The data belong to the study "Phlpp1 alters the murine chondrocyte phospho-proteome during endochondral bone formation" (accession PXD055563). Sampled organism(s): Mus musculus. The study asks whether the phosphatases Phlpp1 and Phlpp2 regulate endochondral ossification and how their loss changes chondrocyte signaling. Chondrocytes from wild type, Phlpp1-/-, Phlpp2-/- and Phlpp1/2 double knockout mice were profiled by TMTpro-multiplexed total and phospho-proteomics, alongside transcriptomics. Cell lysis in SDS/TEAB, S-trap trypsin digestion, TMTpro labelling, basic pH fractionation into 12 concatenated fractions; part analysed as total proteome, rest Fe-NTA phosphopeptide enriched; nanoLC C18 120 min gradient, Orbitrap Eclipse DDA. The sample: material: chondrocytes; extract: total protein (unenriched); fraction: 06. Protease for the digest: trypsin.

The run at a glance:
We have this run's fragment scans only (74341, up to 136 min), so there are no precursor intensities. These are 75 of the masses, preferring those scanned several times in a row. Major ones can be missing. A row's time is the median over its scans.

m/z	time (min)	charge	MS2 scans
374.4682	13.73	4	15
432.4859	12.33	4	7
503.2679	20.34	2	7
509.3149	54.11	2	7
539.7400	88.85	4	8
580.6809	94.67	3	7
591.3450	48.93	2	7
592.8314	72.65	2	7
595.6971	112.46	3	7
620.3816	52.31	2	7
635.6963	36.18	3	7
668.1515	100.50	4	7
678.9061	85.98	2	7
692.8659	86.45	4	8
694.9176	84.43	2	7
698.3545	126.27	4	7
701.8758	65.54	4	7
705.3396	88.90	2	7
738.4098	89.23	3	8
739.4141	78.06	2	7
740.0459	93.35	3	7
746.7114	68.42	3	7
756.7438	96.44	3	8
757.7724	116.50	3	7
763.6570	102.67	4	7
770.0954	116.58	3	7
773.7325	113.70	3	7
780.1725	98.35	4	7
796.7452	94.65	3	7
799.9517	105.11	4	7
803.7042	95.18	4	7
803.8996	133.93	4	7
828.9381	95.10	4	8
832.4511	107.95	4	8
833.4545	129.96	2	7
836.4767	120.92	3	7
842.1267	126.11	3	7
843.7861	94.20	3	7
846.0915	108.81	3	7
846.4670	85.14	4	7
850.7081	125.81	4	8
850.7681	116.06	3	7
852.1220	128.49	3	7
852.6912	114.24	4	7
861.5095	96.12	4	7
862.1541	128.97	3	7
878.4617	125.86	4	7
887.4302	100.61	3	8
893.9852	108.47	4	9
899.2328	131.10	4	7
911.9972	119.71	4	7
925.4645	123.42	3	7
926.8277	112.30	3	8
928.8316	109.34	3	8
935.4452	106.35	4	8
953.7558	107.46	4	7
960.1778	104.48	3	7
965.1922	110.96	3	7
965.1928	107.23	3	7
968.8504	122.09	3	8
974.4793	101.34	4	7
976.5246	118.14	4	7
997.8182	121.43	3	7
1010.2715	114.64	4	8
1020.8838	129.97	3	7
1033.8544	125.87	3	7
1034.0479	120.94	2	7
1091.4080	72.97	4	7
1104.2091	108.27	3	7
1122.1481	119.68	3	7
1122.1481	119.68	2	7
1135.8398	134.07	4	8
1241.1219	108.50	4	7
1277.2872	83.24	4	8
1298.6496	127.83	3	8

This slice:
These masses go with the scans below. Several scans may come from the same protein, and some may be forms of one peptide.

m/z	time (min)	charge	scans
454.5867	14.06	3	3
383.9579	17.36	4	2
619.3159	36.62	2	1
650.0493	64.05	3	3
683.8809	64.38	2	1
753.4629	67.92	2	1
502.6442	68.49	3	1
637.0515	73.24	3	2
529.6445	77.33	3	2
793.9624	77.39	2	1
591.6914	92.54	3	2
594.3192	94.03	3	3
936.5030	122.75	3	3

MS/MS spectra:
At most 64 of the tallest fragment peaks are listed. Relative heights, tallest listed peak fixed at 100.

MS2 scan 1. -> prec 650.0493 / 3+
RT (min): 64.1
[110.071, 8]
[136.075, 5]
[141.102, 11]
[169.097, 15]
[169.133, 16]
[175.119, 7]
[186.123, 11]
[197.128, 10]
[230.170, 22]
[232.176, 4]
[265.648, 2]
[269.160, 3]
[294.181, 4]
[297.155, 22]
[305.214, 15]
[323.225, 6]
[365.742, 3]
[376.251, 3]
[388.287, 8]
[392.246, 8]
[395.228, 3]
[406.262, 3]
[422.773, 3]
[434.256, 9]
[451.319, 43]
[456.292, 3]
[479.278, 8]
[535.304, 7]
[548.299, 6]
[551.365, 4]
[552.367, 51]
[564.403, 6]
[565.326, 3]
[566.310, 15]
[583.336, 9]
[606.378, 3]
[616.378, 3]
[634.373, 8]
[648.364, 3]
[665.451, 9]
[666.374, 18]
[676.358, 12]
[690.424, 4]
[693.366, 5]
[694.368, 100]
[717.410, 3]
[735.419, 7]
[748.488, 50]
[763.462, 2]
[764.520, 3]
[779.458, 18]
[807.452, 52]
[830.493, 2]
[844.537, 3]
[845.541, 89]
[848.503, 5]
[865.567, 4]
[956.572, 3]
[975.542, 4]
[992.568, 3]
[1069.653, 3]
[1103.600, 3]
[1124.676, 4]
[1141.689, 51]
Interpretation: [TMTpro]-SSSQIPAQPPVTK[TMTpro] (confidence 99%)
Peak annotations: 451.32 y1+ +K[TMTpro], 552.37 y2+ +T, 748.49 y4+ +PV, 845.54 y5+ +P, 1141.69 y8+ +PAQ, 392.25 b1+ +[TMTpro]-S, 479.28 b2+ +S, 566.31 b3+ +S, 694.37 b4+ +Q, 807.45 b5+ +I, 975.54 b7+ +PA, 1103.60 b8+ +Q, 365.74 y4-H2O++, 956.57 y6-NH3+, 548.30 b3-H2O+, 676.36 b4-H2O+, 666.37 a4+, 779.46 a5+, 141.10 internal-PA-CO, 169.10 internal-PA, 169.13 internal-PV-CO, 197.13 internal-PV, 294.18 internal-PPV, 297.16 internal-PAQ, 395.23 internal-PPVT, 305.21 tag ion

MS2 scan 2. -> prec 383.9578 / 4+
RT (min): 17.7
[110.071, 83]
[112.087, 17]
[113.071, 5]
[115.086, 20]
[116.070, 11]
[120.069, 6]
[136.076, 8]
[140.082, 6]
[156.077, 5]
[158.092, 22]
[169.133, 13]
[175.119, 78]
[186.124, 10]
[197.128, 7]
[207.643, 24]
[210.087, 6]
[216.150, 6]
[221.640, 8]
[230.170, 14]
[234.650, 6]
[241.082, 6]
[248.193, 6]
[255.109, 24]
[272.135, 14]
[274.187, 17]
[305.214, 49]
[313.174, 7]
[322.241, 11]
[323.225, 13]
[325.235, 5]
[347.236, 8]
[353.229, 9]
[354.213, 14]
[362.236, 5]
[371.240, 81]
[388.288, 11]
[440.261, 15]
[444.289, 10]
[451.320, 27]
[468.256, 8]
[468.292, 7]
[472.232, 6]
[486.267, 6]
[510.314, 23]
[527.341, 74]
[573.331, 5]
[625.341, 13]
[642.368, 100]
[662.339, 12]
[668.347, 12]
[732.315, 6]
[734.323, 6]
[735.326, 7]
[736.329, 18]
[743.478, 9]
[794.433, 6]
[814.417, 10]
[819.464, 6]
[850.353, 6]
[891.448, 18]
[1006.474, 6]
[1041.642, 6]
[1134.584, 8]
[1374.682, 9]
Interpretation: [TMTpro]-REEGN[Deamidated]DRPVR (confidence 99%)
Peak annotations: 175.12 y1+ +R, 274.19 y2+ +V, 371.24 y3+ +P, 186.12 y3++, 527.34 y4+ +R, 642.37 y5+ +D, 814.42 y7+ +GN[Deamidated], 472.23 y8++ +E, 891.45 b5+, 1006.47 b6+ +D, 158.09 y1-NH3+, 353.23 y3-H2O+, 354.21 y3-NH3+, 510.31 y4-NH3+, 625.34 y5-NH3+, 313.17 y5-NH3++, 573.33 b2-NH3+, 169.13 internal-PV-CO, 197.13 internal-PV, 272.14 internal-DR, 468.26 internal-DRPV, 112.09 R-NH3 immonium, 305.21 tag ion

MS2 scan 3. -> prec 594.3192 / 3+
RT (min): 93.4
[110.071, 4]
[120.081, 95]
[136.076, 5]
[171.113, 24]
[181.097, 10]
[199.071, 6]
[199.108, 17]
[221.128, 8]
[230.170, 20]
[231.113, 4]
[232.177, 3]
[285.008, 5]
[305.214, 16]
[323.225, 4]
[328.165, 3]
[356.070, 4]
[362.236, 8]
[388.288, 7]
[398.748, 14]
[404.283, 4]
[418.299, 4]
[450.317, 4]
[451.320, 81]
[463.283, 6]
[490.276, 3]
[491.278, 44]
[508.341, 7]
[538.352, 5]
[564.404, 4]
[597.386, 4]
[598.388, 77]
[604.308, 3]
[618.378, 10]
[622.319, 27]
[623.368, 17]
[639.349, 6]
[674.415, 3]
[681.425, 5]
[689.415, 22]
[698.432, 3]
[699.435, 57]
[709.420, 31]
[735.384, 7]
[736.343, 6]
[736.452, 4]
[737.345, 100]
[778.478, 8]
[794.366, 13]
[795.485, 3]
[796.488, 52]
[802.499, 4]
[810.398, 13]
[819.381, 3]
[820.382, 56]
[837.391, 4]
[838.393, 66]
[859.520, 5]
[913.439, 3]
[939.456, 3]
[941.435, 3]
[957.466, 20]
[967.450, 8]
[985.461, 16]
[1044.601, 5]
Interpretation: [TMTpro]-GEMDTFPTFK[TMTpro] (confidence 99%)
Peak annotations: 451.32 y1+ +K[TMTpro], 598.39 y2+ +F, 699.44 y3+ +T, 796.49 y4+ +P, 398.75 y4++, 1044.60 y6+ +TF, 362.24 b1+ +[TMTpro]-G, 491.28 b2+ +E, 622.32 b3+ +M, 737.35 b4+ +D, 838.39 b5+ +T, 985.46 b6+ +F, 681.43 y3-H2O+, 778.48 y4-H2O+, 604.31 b3-H2O+, 820.38 b5-H2O+, 967.45 b6-H2O+, 463.28 a2+, 810.40 a5+, 957.47 a6+, 171.11 internal-PT-CO, 181.10 internal-PT-H2O, 199.11 internal-PT, 120.08 F immonium, 305.21 tag ion
Further peaks fit a co-eluting peptide: [TMTpro]-VVDALGNAIDGK[TMTpro] [z=3] - 508.34 y2+, 618.38 b3+, 623.37 y3+, 689.42 b4+, 736.45 y4+, 802.50 b5+, 859.52 b6+

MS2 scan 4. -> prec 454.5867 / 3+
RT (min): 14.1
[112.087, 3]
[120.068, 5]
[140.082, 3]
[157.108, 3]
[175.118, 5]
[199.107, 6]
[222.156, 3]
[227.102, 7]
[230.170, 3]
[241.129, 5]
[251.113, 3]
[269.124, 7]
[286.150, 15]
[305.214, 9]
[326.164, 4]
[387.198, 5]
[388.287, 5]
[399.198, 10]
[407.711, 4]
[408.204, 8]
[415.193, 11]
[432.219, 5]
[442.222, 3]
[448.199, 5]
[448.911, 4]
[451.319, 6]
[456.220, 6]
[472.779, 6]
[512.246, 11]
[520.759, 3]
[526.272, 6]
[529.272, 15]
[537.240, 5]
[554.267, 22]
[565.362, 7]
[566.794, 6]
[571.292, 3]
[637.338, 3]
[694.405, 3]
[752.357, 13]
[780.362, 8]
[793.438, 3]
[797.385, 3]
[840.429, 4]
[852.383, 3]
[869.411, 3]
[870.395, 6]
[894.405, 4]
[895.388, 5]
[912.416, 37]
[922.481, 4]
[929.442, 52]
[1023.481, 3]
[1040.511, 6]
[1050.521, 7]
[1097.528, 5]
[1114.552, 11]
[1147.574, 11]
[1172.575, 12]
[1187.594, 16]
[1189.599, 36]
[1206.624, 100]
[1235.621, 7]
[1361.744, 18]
Interpretation: REERPENK[TMTpro] (confidence 99%)
Peak annotations: 451.32 y1+ +K[TMTpro], 565.36 y2+ +N, 694.41 y3+ +E, 286.15 b2+ +RE, 415.19 b3+ +E, 571.29 b4+ +R, 797.39 b6+ +PE, 399.20 b6++, 456.22 b7++ +N, 269.12 b2-NH3+, 554.27 b4-NH3+, 326.16 b5-NH3++, 780.36 b6-NH3+, 894.41 b7-NH3+, 387.20 a3+, 448.91 precursor-NH3+++, 1361.74 precursor+, 112.09 R-NH3 immonium, 305.21 tag ion

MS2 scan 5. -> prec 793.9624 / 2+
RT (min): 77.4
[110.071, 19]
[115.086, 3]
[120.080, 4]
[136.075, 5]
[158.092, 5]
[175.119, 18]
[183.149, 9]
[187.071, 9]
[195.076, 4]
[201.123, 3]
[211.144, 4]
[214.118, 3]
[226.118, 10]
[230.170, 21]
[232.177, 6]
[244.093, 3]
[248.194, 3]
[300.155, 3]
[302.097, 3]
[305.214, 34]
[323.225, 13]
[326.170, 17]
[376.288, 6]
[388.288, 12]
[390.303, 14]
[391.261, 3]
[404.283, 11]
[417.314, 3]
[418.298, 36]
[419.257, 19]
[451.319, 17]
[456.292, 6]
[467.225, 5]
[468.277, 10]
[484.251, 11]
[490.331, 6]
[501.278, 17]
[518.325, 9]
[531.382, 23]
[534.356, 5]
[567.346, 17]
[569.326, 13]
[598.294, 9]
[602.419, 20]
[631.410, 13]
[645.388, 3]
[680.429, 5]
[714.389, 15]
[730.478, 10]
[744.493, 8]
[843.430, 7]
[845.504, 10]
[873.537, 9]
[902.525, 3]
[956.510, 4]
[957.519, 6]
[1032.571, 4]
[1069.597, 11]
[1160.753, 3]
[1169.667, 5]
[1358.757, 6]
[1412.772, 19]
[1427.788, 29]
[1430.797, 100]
Interpretation: [TMTpro]-NVLIEVNPQTR (confidence 99%)
Peak annotations: 175.12 y1+ +R, 501.28 y4+ +PQT, 714.39 y6+ +VN, 843.43 y7+ +E, 956.51 y8+ +I, 1069.60 y9+ +L, 419.26 b1+ +[TMTpro]-N, 518.33 b2+ +V, 631.41 b3+ +L, 744.49 b4+ +I, 873.54 b5+ +E, 158.09 y1-NH3+, 484.25 y4-NH3+, 598.29 y5-NH3+, 391.26 a1+, 490.33 a2+, 305.21 tag ion

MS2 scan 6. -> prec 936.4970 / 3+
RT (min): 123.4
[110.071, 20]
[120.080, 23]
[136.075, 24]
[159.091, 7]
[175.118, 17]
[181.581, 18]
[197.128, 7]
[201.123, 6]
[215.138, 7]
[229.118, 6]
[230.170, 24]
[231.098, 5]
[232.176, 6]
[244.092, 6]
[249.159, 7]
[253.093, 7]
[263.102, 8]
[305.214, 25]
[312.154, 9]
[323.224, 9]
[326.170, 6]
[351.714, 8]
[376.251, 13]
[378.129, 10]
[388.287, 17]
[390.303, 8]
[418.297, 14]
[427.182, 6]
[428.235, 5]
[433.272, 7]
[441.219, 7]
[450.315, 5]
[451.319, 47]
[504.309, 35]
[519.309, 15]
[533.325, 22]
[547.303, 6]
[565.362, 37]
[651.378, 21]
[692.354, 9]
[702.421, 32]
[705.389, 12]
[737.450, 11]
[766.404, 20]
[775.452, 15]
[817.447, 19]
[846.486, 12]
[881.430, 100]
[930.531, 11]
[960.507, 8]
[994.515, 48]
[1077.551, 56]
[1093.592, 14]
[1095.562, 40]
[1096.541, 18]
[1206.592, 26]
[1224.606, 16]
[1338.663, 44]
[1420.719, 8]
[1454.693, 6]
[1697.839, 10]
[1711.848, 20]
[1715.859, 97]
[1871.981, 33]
Interpretation: [TMTpro]-AGAFDDLTELTYLYLDHNK[TMTpro] (confidence 99%)
Peak annotations: 451.32 y1+ +K[TMTpro], 565.36 y2+ +N, 702.42 y3+ +H, 351.71 y3++, 817.45 y4+ +D, 930.53 y5+ +L, 1093.59 y6+ +Y, 547.30 y6++, 376.25 b1+ +[TMTpro]-A, 433.27 b2+ +G, 504.31 b3+ +A, 651.38 b4+ +F, 766.40 b5+ +D, 881.43 b6+ +D, 994.52 b7+ +L, 1095.56 b8+ +T, 1224.61 b9+ +E, 1077.55 b8-H2O+, 1206.59 b9-H2O+, 1420.72 b11-H2O+, 197.13 internal-LT-H2O, 201.12 internal-DL-CO, 215.14 internal-LT, 229.12 internal-DL, 231.10 internal-TE, 253.09 internal-DH, 263.10 internal-FD, 378.13 internal-FDD, 110.07 H immonium, 120.08 F immonium, 136.08 Y immonium, 305.21 tag ion

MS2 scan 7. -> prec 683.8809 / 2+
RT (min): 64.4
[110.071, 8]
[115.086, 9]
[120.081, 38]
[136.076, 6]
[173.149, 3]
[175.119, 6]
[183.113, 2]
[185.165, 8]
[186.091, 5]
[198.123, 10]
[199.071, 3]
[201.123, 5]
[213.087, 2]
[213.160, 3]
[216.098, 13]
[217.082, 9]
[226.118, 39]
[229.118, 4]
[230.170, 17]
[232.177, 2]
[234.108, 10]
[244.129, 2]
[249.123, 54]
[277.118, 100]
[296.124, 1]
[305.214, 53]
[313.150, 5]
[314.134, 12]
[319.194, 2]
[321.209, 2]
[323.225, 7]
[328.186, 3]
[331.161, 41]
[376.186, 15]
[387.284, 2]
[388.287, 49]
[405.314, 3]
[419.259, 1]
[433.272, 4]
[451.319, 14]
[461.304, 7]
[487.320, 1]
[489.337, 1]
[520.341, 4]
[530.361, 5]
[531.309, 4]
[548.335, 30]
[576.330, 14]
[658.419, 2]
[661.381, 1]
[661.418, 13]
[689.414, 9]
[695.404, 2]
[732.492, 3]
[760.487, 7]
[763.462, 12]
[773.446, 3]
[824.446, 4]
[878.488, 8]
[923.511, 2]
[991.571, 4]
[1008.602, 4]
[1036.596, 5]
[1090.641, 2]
Interpretation: FEVIDK[TMTpro]PQS (confidence 99%)
Peak annotations: 234.11 y2+ +QS, 331.16 y3+ +P, 763.46 y4+ +K[TMTpro], 878.49 y5+ +D, 991.57 y6+ +I, 1090.64 y7+ +V, 277.12 b2+ +FE, 376.19 b3+ +V, 1036.60 b6+ +IDK[TMTpro], 216.10 y2-H2O+, 217.08 y2-NH3+, 313.15 y3-H2O+, 314.13 y3-NH3+, 249.12 a2+, 1008.60 a6+, 185.17 internal-VI-CO, 198.12 internal-PQ-CO, 201.12 internal-EV-CO, 213.16 internal-VI, 226.12 internal-PQ, 229.12 internal-EV, 328.19 internal-VID, 520.34 internal-DK[TMTpro]-CO, 530.36 internal-K[TMTpro]P, 548.34 internal-DK[TMTpro], 658.42 internal-K[TMTpro]PQ, 661.42 internal-IDK[TMTpro], 760.49 internal-VIDK[TMTpro], 773.45 internal-DK[TMTpro]PQ, 120.08 F immonium, 305.21 tag ion

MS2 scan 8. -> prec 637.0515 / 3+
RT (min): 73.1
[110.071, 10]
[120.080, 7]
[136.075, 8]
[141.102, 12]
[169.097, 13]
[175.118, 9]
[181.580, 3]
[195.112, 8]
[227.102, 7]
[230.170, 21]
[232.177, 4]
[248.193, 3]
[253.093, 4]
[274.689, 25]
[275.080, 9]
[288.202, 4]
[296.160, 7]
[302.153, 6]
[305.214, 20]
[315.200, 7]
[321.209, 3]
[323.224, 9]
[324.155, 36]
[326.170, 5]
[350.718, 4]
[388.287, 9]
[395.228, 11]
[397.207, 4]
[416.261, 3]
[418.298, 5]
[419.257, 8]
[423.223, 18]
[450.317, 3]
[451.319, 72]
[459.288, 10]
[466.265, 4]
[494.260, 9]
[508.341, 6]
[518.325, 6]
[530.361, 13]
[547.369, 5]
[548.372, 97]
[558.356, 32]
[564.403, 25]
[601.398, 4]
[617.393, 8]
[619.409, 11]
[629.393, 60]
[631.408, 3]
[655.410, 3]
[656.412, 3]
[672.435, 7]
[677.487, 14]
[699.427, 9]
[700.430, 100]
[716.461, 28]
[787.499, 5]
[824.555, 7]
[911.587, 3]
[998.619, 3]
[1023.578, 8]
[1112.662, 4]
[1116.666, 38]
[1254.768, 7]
Interpretation: [TMTpro]-PGVAAPPEVAPAPK[TMTpro] (confidence 99%)
Peak annotations: 451.32 y1+ +K[TMTpro], 548.37 y2+ +P, 274.69 y2++, 619.41 y3+ +A, 716.46 y4+ +P, 787.50 y5+ +A, 1112.66 y8+ +PEV, 459.29 b2+ +[TMTpro]-PG, 558.36 b3+ +V, 629.39 b4+ +A, 700.43 b5+ +A, 1023.58 b8+ +PPE, 601.40 y3-H2O+, 530.36 a3+, 672.44 a5+, 141.10 internal-AP-CO, 169.10 internal-AP, 195.11 internal-PP, 227.10 internal-PE, 324.16 internal-PPE, 326.17 internal-PEV, 397.21 internal-PEVA, 423.22 internal-PPEV, 494.26 internal-PPEVA, 305.21 tag ion

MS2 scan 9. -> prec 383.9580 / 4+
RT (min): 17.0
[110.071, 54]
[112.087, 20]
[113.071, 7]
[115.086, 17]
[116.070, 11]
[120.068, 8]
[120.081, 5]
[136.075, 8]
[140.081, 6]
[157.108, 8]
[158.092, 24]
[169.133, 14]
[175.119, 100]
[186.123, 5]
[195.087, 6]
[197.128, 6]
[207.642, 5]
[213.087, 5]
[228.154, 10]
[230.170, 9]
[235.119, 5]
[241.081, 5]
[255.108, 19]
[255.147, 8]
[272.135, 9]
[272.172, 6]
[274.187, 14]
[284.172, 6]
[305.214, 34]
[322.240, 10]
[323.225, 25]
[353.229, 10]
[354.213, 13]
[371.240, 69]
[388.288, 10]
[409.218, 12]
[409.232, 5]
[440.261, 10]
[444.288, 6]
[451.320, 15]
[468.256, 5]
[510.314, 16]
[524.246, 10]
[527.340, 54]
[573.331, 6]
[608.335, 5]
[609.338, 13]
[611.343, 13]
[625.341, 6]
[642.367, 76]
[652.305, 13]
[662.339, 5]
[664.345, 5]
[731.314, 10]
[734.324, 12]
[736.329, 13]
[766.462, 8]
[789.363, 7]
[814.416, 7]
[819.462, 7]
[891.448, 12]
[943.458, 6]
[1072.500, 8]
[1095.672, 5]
The same precursor as scan 2. Recurring here: that scan's b5+, y1+, y2+, y3+, y3++, y4+, y5+ and y7+.
Interpretation: [TMTpro]-REEGN[Deamidated]DRPVR (confidence 99%)
Peak annotations: 175.12 y1+ +R, 274.19 y2+ +V, 371.24 y3+ +P, 186.12 y3++, 527.34 y4+ +R, 642.37 y5+ +D, 814.42 y7+ +GN[Deamidated], 943.46 y8+ +E, 1072.50 y9+ +E, 891.45 b5+, 157.11 y1-H2O+, 158.09 y1-NH3+, 353.23 y3-H2O+, 354.21 y3-NH3+, 510.31 y4-NH3+, 625.34 y5-NH3+, 573.33 b2-NH3+, 169.13 internal-PV-CO, 197.13 internal-PV, 272.14 internal-DR, 468.26 internal-DRPV, 112.09 R-NH3 immonium, 305.21 tag ion

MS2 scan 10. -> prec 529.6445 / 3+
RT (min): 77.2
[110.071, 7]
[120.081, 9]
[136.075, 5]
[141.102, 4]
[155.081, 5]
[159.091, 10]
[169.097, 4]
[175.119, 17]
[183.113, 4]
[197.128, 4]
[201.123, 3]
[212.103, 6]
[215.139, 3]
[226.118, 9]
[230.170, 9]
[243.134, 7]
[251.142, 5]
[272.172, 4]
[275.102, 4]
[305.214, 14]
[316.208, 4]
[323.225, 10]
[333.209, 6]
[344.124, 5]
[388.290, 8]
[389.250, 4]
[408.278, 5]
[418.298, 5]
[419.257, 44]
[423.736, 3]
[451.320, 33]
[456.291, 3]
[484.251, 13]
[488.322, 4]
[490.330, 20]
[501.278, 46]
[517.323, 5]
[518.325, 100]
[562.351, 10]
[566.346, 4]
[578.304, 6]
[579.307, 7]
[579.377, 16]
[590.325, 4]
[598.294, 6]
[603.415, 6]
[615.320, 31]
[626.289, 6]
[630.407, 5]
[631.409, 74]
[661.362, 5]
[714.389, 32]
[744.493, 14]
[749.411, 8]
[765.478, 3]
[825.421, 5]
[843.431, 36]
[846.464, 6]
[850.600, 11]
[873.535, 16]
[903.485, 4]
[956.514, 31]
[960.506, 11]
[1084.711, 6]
Same neutral mass as scan 5, in a different charge state and at about the same time. Shared peaks include that scan's b3+, b4+, b5+, y1+, y4+, y6+, y7+ and y8+.
Interpretation: [TMTpro]-NVLIEVNPQTR (confidence 99%)
Peak annotations: 175.12 y1+ +R, 501.28 y4+ +PQT, 251.14 y4++, 615.32 y5+ +N, 714.39 y6+ +V, 843.43 y7+ +E, 956.51 y8+ +I, 419.26 b1+ +[TMTpro]-N, 518.33 b2+ +V, 631.41 b3+ +L, 744.49 b4+ +I, 873.54 b5+ +E, 484.25 y4-NH3+, 598.29 y5-NH3+, 825.42 y7-H2O+, 490.33 a2+, 603.42 a3+, 212.10 internal-NP, 215.14 internal-IE-CO, 226.12 internal-PQ, 243.13 internal-IE, 305.21 tag ion

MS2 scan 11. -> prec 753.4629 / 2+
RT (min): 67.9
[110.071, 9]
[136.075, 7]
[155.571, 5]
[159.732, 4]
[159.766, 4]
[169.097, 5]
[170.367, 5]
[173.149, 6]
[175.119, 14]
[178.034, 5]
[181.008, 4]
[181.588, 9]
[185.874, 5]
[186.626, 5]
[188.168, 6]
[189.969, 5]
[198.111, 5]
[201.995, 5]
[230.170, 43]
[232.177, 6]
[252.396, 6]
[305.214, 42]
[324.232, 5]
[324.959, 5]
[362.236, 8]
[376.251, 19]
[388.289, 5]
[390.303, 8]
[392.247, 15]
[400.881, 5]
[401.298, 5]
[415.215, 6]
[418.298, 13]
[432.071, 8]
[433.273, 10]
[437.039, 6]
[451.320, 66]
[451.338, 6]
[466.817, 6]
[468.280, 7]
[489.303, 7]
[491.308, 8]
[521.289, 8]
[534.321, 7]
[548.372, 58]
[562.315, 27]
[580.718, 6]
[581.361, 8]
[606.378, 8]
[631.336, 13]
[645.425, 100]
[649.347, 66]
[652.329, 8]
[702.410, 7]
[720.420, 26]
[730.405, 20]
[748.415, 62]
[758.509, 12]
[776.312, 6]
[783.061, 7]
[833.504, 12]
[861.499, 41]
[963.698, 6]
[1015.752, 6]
Interpretation: [TMTpro]-AGESVLPPK[TMTpro] (confidence 99%)
Peak annotations: 451.32 y1+ +K[TMTpro], 548.37 y2+ +P, 645.43 y3+ +P, 758.51 y4+ +L, 376.25 b1+ +[TMTpro]-A, 433.27 b2+ +G, 562.32 b3+ +E, 649.35 b4+ +S, 748.42 b5+ +V, 861.50 b6+ +L, 631.34 b4-H2O+, 730.41 b5-H2O+, 534.32 a3+, 720.42 a5+, 833.50 a6+, 305.21 tag ion

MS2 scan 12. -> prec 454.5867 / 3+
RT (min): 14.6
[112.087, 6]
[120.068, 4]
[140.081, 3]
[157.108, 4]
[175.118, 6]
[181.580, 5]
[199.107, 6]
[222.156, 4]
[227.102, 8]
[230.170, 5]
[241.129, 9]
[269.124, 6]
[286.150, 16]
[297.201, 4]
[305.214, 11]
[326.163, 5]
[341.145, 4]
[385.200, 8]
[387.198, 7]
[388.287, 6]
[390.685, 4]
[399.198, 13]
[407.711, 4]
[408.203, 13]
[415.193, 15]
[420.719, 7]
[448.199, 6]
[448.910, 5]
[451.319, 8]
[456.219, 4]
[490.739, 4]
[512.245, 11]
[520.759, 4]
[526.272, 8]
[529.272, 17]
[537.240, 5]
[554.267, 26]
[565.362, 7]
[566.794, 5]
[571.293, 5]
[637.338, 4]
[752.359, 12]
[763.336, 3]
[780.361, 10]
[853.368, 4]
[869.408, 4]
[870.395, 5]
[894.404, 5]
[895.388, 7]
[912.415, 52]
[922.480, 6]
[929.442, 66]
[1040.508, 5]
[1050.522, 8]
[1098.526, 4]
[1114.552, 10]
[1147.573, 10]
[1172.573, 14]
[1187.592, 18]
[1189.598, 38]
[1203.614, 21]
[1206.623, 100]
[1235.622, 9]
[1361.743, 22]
Same precursor as scan 4. Recurring here: scan 4's b2+, b3+, b4+, b6++, b7++, y1+ and y2+.
Interpretation: REERPENK[TMTpro] (confidence 99%)
Peak annotations: 451.32 y1+ +K[TMTpro], 565.36 y2+ +N, 286.15 b2+ +RE, 415.19 b3+ +E, 571.29 b4+ +R, 399.20 b6++ +PE, 456.22 b7++ +N, 269.12 b2-NH3+, 554.27 b4-NH3+, 326.16 b5-NH3++, 780.36 b6-NH3+, 390.69 b6-NH3++, 894.40 b7-NH3+, 387.20 a3+, 448.91 precursor-NH3+++, 1361.74 precursor+, 112.09 R-NH3 immonium, 305.21 tag ion

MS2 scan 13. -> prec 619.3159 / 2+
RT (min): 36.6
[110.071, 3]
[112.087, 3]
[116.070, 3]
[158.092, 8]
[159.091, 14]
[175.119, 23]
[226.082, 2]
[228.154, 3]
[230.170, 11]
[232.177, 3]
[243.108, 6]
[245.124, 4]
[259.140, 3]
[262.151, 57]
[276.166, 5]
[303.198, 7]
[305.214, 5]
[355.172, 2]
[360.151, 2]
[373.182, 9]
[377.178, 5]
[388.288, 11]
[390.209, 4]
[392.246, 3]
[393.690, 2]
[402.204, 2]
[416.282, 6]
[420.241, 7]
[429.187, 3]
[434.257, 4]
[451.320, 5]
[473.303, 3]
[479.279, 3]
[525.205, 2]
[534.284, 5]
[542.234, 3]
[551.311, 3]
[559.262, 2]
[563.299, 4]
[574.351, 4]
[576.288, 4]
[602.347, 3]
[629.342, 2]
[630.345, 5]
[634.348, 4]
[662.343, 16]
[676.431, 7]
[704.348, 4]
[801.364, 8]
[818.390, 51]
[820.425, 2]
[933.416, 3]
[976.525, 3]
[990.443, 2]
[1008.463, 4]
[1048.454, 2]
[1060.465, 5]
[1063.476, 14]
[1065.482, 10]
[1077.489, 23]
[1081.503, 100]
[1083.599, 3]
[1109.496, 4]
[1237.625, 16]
Interpretation: [TMTpro]-DNQWNTR (confidence 99%)
Peak annotations: 175.12 y1+ +R, 276.17 y2+ +T, 390.21 y3+ +N, 576.29 y4+ +W, 704.35 y5+ +Q, 818.39 y6+ +N, 420.24 b1+ +[TMTpro]-D, 534.28 b2+ +N, 662.34 b3+ +Q, 158.09 y1-NH3+, 259.14 y2-NH3+, 373.18 y3-NH3+, 559.26 y4-NH3+, 801.36 y6-NH3+, 392.25 a1+, 634.35 a3+, 1237.63 precursor+, 429.19 internal-NQW, 112.09 R-NH3 immonium, 159.09 W immonium, 305.21 tag ion

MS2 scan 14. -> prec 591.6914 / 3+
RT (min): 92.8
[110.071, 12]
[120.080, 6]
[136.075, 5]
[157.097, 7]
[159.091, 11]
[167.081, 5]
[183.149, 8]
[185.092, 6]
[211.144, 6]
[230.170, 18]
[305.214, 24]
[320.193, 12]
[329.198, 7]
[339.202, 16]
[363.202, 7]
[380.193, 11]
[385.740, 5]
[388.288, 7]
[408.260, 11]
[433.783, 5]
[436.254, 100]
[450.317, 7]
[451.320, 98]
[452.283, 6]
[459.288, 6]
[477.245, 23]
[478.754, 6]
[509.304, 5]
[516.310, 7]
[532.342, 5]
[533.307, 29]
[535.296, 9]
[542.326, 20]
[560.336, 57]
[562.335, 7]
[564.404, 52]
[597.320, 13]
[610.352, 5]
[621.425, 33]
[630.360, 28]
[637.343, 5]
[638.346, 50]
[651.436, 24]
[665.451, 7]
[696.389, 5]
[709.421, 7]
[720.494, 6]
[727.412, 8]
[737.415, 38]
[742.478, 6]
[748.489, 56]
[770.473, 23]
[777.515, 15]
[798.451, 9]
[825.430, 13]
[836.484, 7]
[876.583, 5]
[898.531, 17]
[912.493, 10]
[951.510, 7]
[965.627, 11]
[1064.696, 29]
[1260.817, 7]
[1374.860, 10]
Interpretation: [TMTpro]-MPPPANLPSLK[TMTpro] (confidence 99%)
Peak annotations: 451.32 y1+ +K[TMTpro], 564.40 y2+ +L, 651.44 y3+ +S, 748.49 y4+ +P, 436.25 b1+ +[TMTpro]-M, 533.31 b2+ +P, 630.36 b3+ +P, 727.41 b4+ +P, 798.45 b5+ +A, 912.49 b6+ +N, 408.26 a1+, 363.20 internal-PPPA, 380.19 internal-PPAN, 477.25 internal-PPPAN, 305.21 tag ion

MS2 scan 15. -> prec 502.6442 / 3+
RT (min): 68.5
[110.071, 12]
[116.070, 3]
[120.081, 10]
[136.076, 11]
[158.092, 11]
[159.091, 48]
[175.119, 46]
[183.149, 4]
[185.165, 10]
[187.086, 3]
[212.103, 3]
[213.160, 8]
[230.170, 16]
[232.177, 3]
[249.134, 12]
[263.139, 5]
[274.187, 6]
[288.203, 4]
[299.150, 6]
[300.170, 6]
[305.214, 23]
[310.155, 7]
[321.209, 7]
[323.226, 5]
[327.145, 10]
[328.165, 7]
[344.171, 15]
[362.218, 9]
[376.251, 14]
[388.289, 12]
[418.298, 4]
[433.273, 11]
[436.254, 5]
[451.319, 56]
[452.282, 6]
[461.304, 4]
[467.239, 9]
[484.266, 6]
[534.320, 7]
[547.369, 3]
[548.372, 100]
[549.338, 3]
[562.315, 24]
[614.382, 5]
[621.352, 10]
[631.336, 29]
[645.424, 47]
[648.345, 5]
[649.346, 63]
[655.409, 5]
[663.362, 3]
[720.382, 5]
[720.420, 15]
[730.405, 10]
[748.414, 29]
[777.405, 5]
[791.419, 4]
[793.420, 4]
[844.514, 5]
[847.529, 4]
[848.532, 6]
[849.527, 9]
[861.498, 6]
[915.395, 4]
The same neutral mass as scan 11, in a different charge state. Recurring here: scan 11's b2+, b3+, b4+, b5+, b6+, y1+, y2+ and y3+.
Interpretation: [TMTpro]-AGESVLPPK[TMTpro] (confidence 99%)
Peak annotations: 451.32 y1+ +K[TMTpro], 548.37 y2+ +P, 645.42 y3+ +P, 376.25 b1+ +[TMTpro]-A, 433.27 b2+ +G, 562.32 b3+ +E, 649.35 b4+ +S, 748.41 b5+ +V, 861.50 b6+ +L, 631.34 b4-H2O+, 730.41 b5-H2O+, 534.32 a3+, 621.35 a4+, 720.42 a5+, 185.17 internal-VL-CO, 213.16 internal-VL, 305.21 tag ion

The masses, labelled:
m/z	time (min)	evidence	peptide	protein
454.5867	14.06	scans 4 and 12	REERPENK[TMTpro]	Prrc2c
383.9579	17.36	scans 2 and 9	[TMTpro]-REEGN[Deamidated]DRPVR	Prrc2c
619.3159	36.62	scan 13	[TMTpro]-DNQWNTR	Prrc2c
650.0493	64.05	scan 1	[TMTpro]-SSSQIPAQPPVTK[TMTpro]	Prrc2c
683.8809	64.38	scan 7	FEVIDK[TMTpro]PQS	Atp5pf
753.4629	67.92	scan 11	[TMTpro]-AGESVLPPK[TMTpro]	Prrc2c
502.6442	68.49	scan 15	[TMTpro]-AGESVLPPK[TMTpro]	Prrc2c
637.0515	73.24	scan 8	[TMTpro]-PGVAAPPEVAPAPK[TMTpro]	Prrc2c
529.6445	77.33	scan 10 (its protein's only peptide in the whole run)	[TMTpro]-NVLIEVNPQTR	Emg1 (rests on one peptide)
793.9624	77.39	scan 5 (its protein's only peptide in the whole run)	[TMTpro]-NVLIEVNPQTR	Emg1 (rests on one peptide)
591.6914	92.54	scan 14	[TMTpro]-MPPPANLPSLK[TMTpro]	Prrc2c (or a close relative)
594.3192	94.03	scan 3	[TMTpro]-GEMDTFPTFK[TMTpro]	Atp5pf
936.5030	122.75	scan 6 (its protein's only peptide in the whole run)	[TMTpro]-AGAFDDLTELTYLYLDHNK[TMTpro]	Chad (rests on one peptide)

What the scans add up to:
- Scans 1, 2, 4, 8, 9, 11, 12, 13, 14 and 15: 7 peptides of Protein PRRC2C (Prrc2c, Q3TLH4). These scans cover residues 56-66, 108-121, 376-388, 977-986, 1262-1269, 1345-1351 and 1499-1507 of its 2846 residues. 1 of the peptides could also come from a close relative.
- Scans 3 and 7: 2 peptides of ATP synthase peripheral stalk subunit F6, mitochondrial (Atp5pf, P97450). These scans cover residues 85-94 and 100-108 of its 108 residues.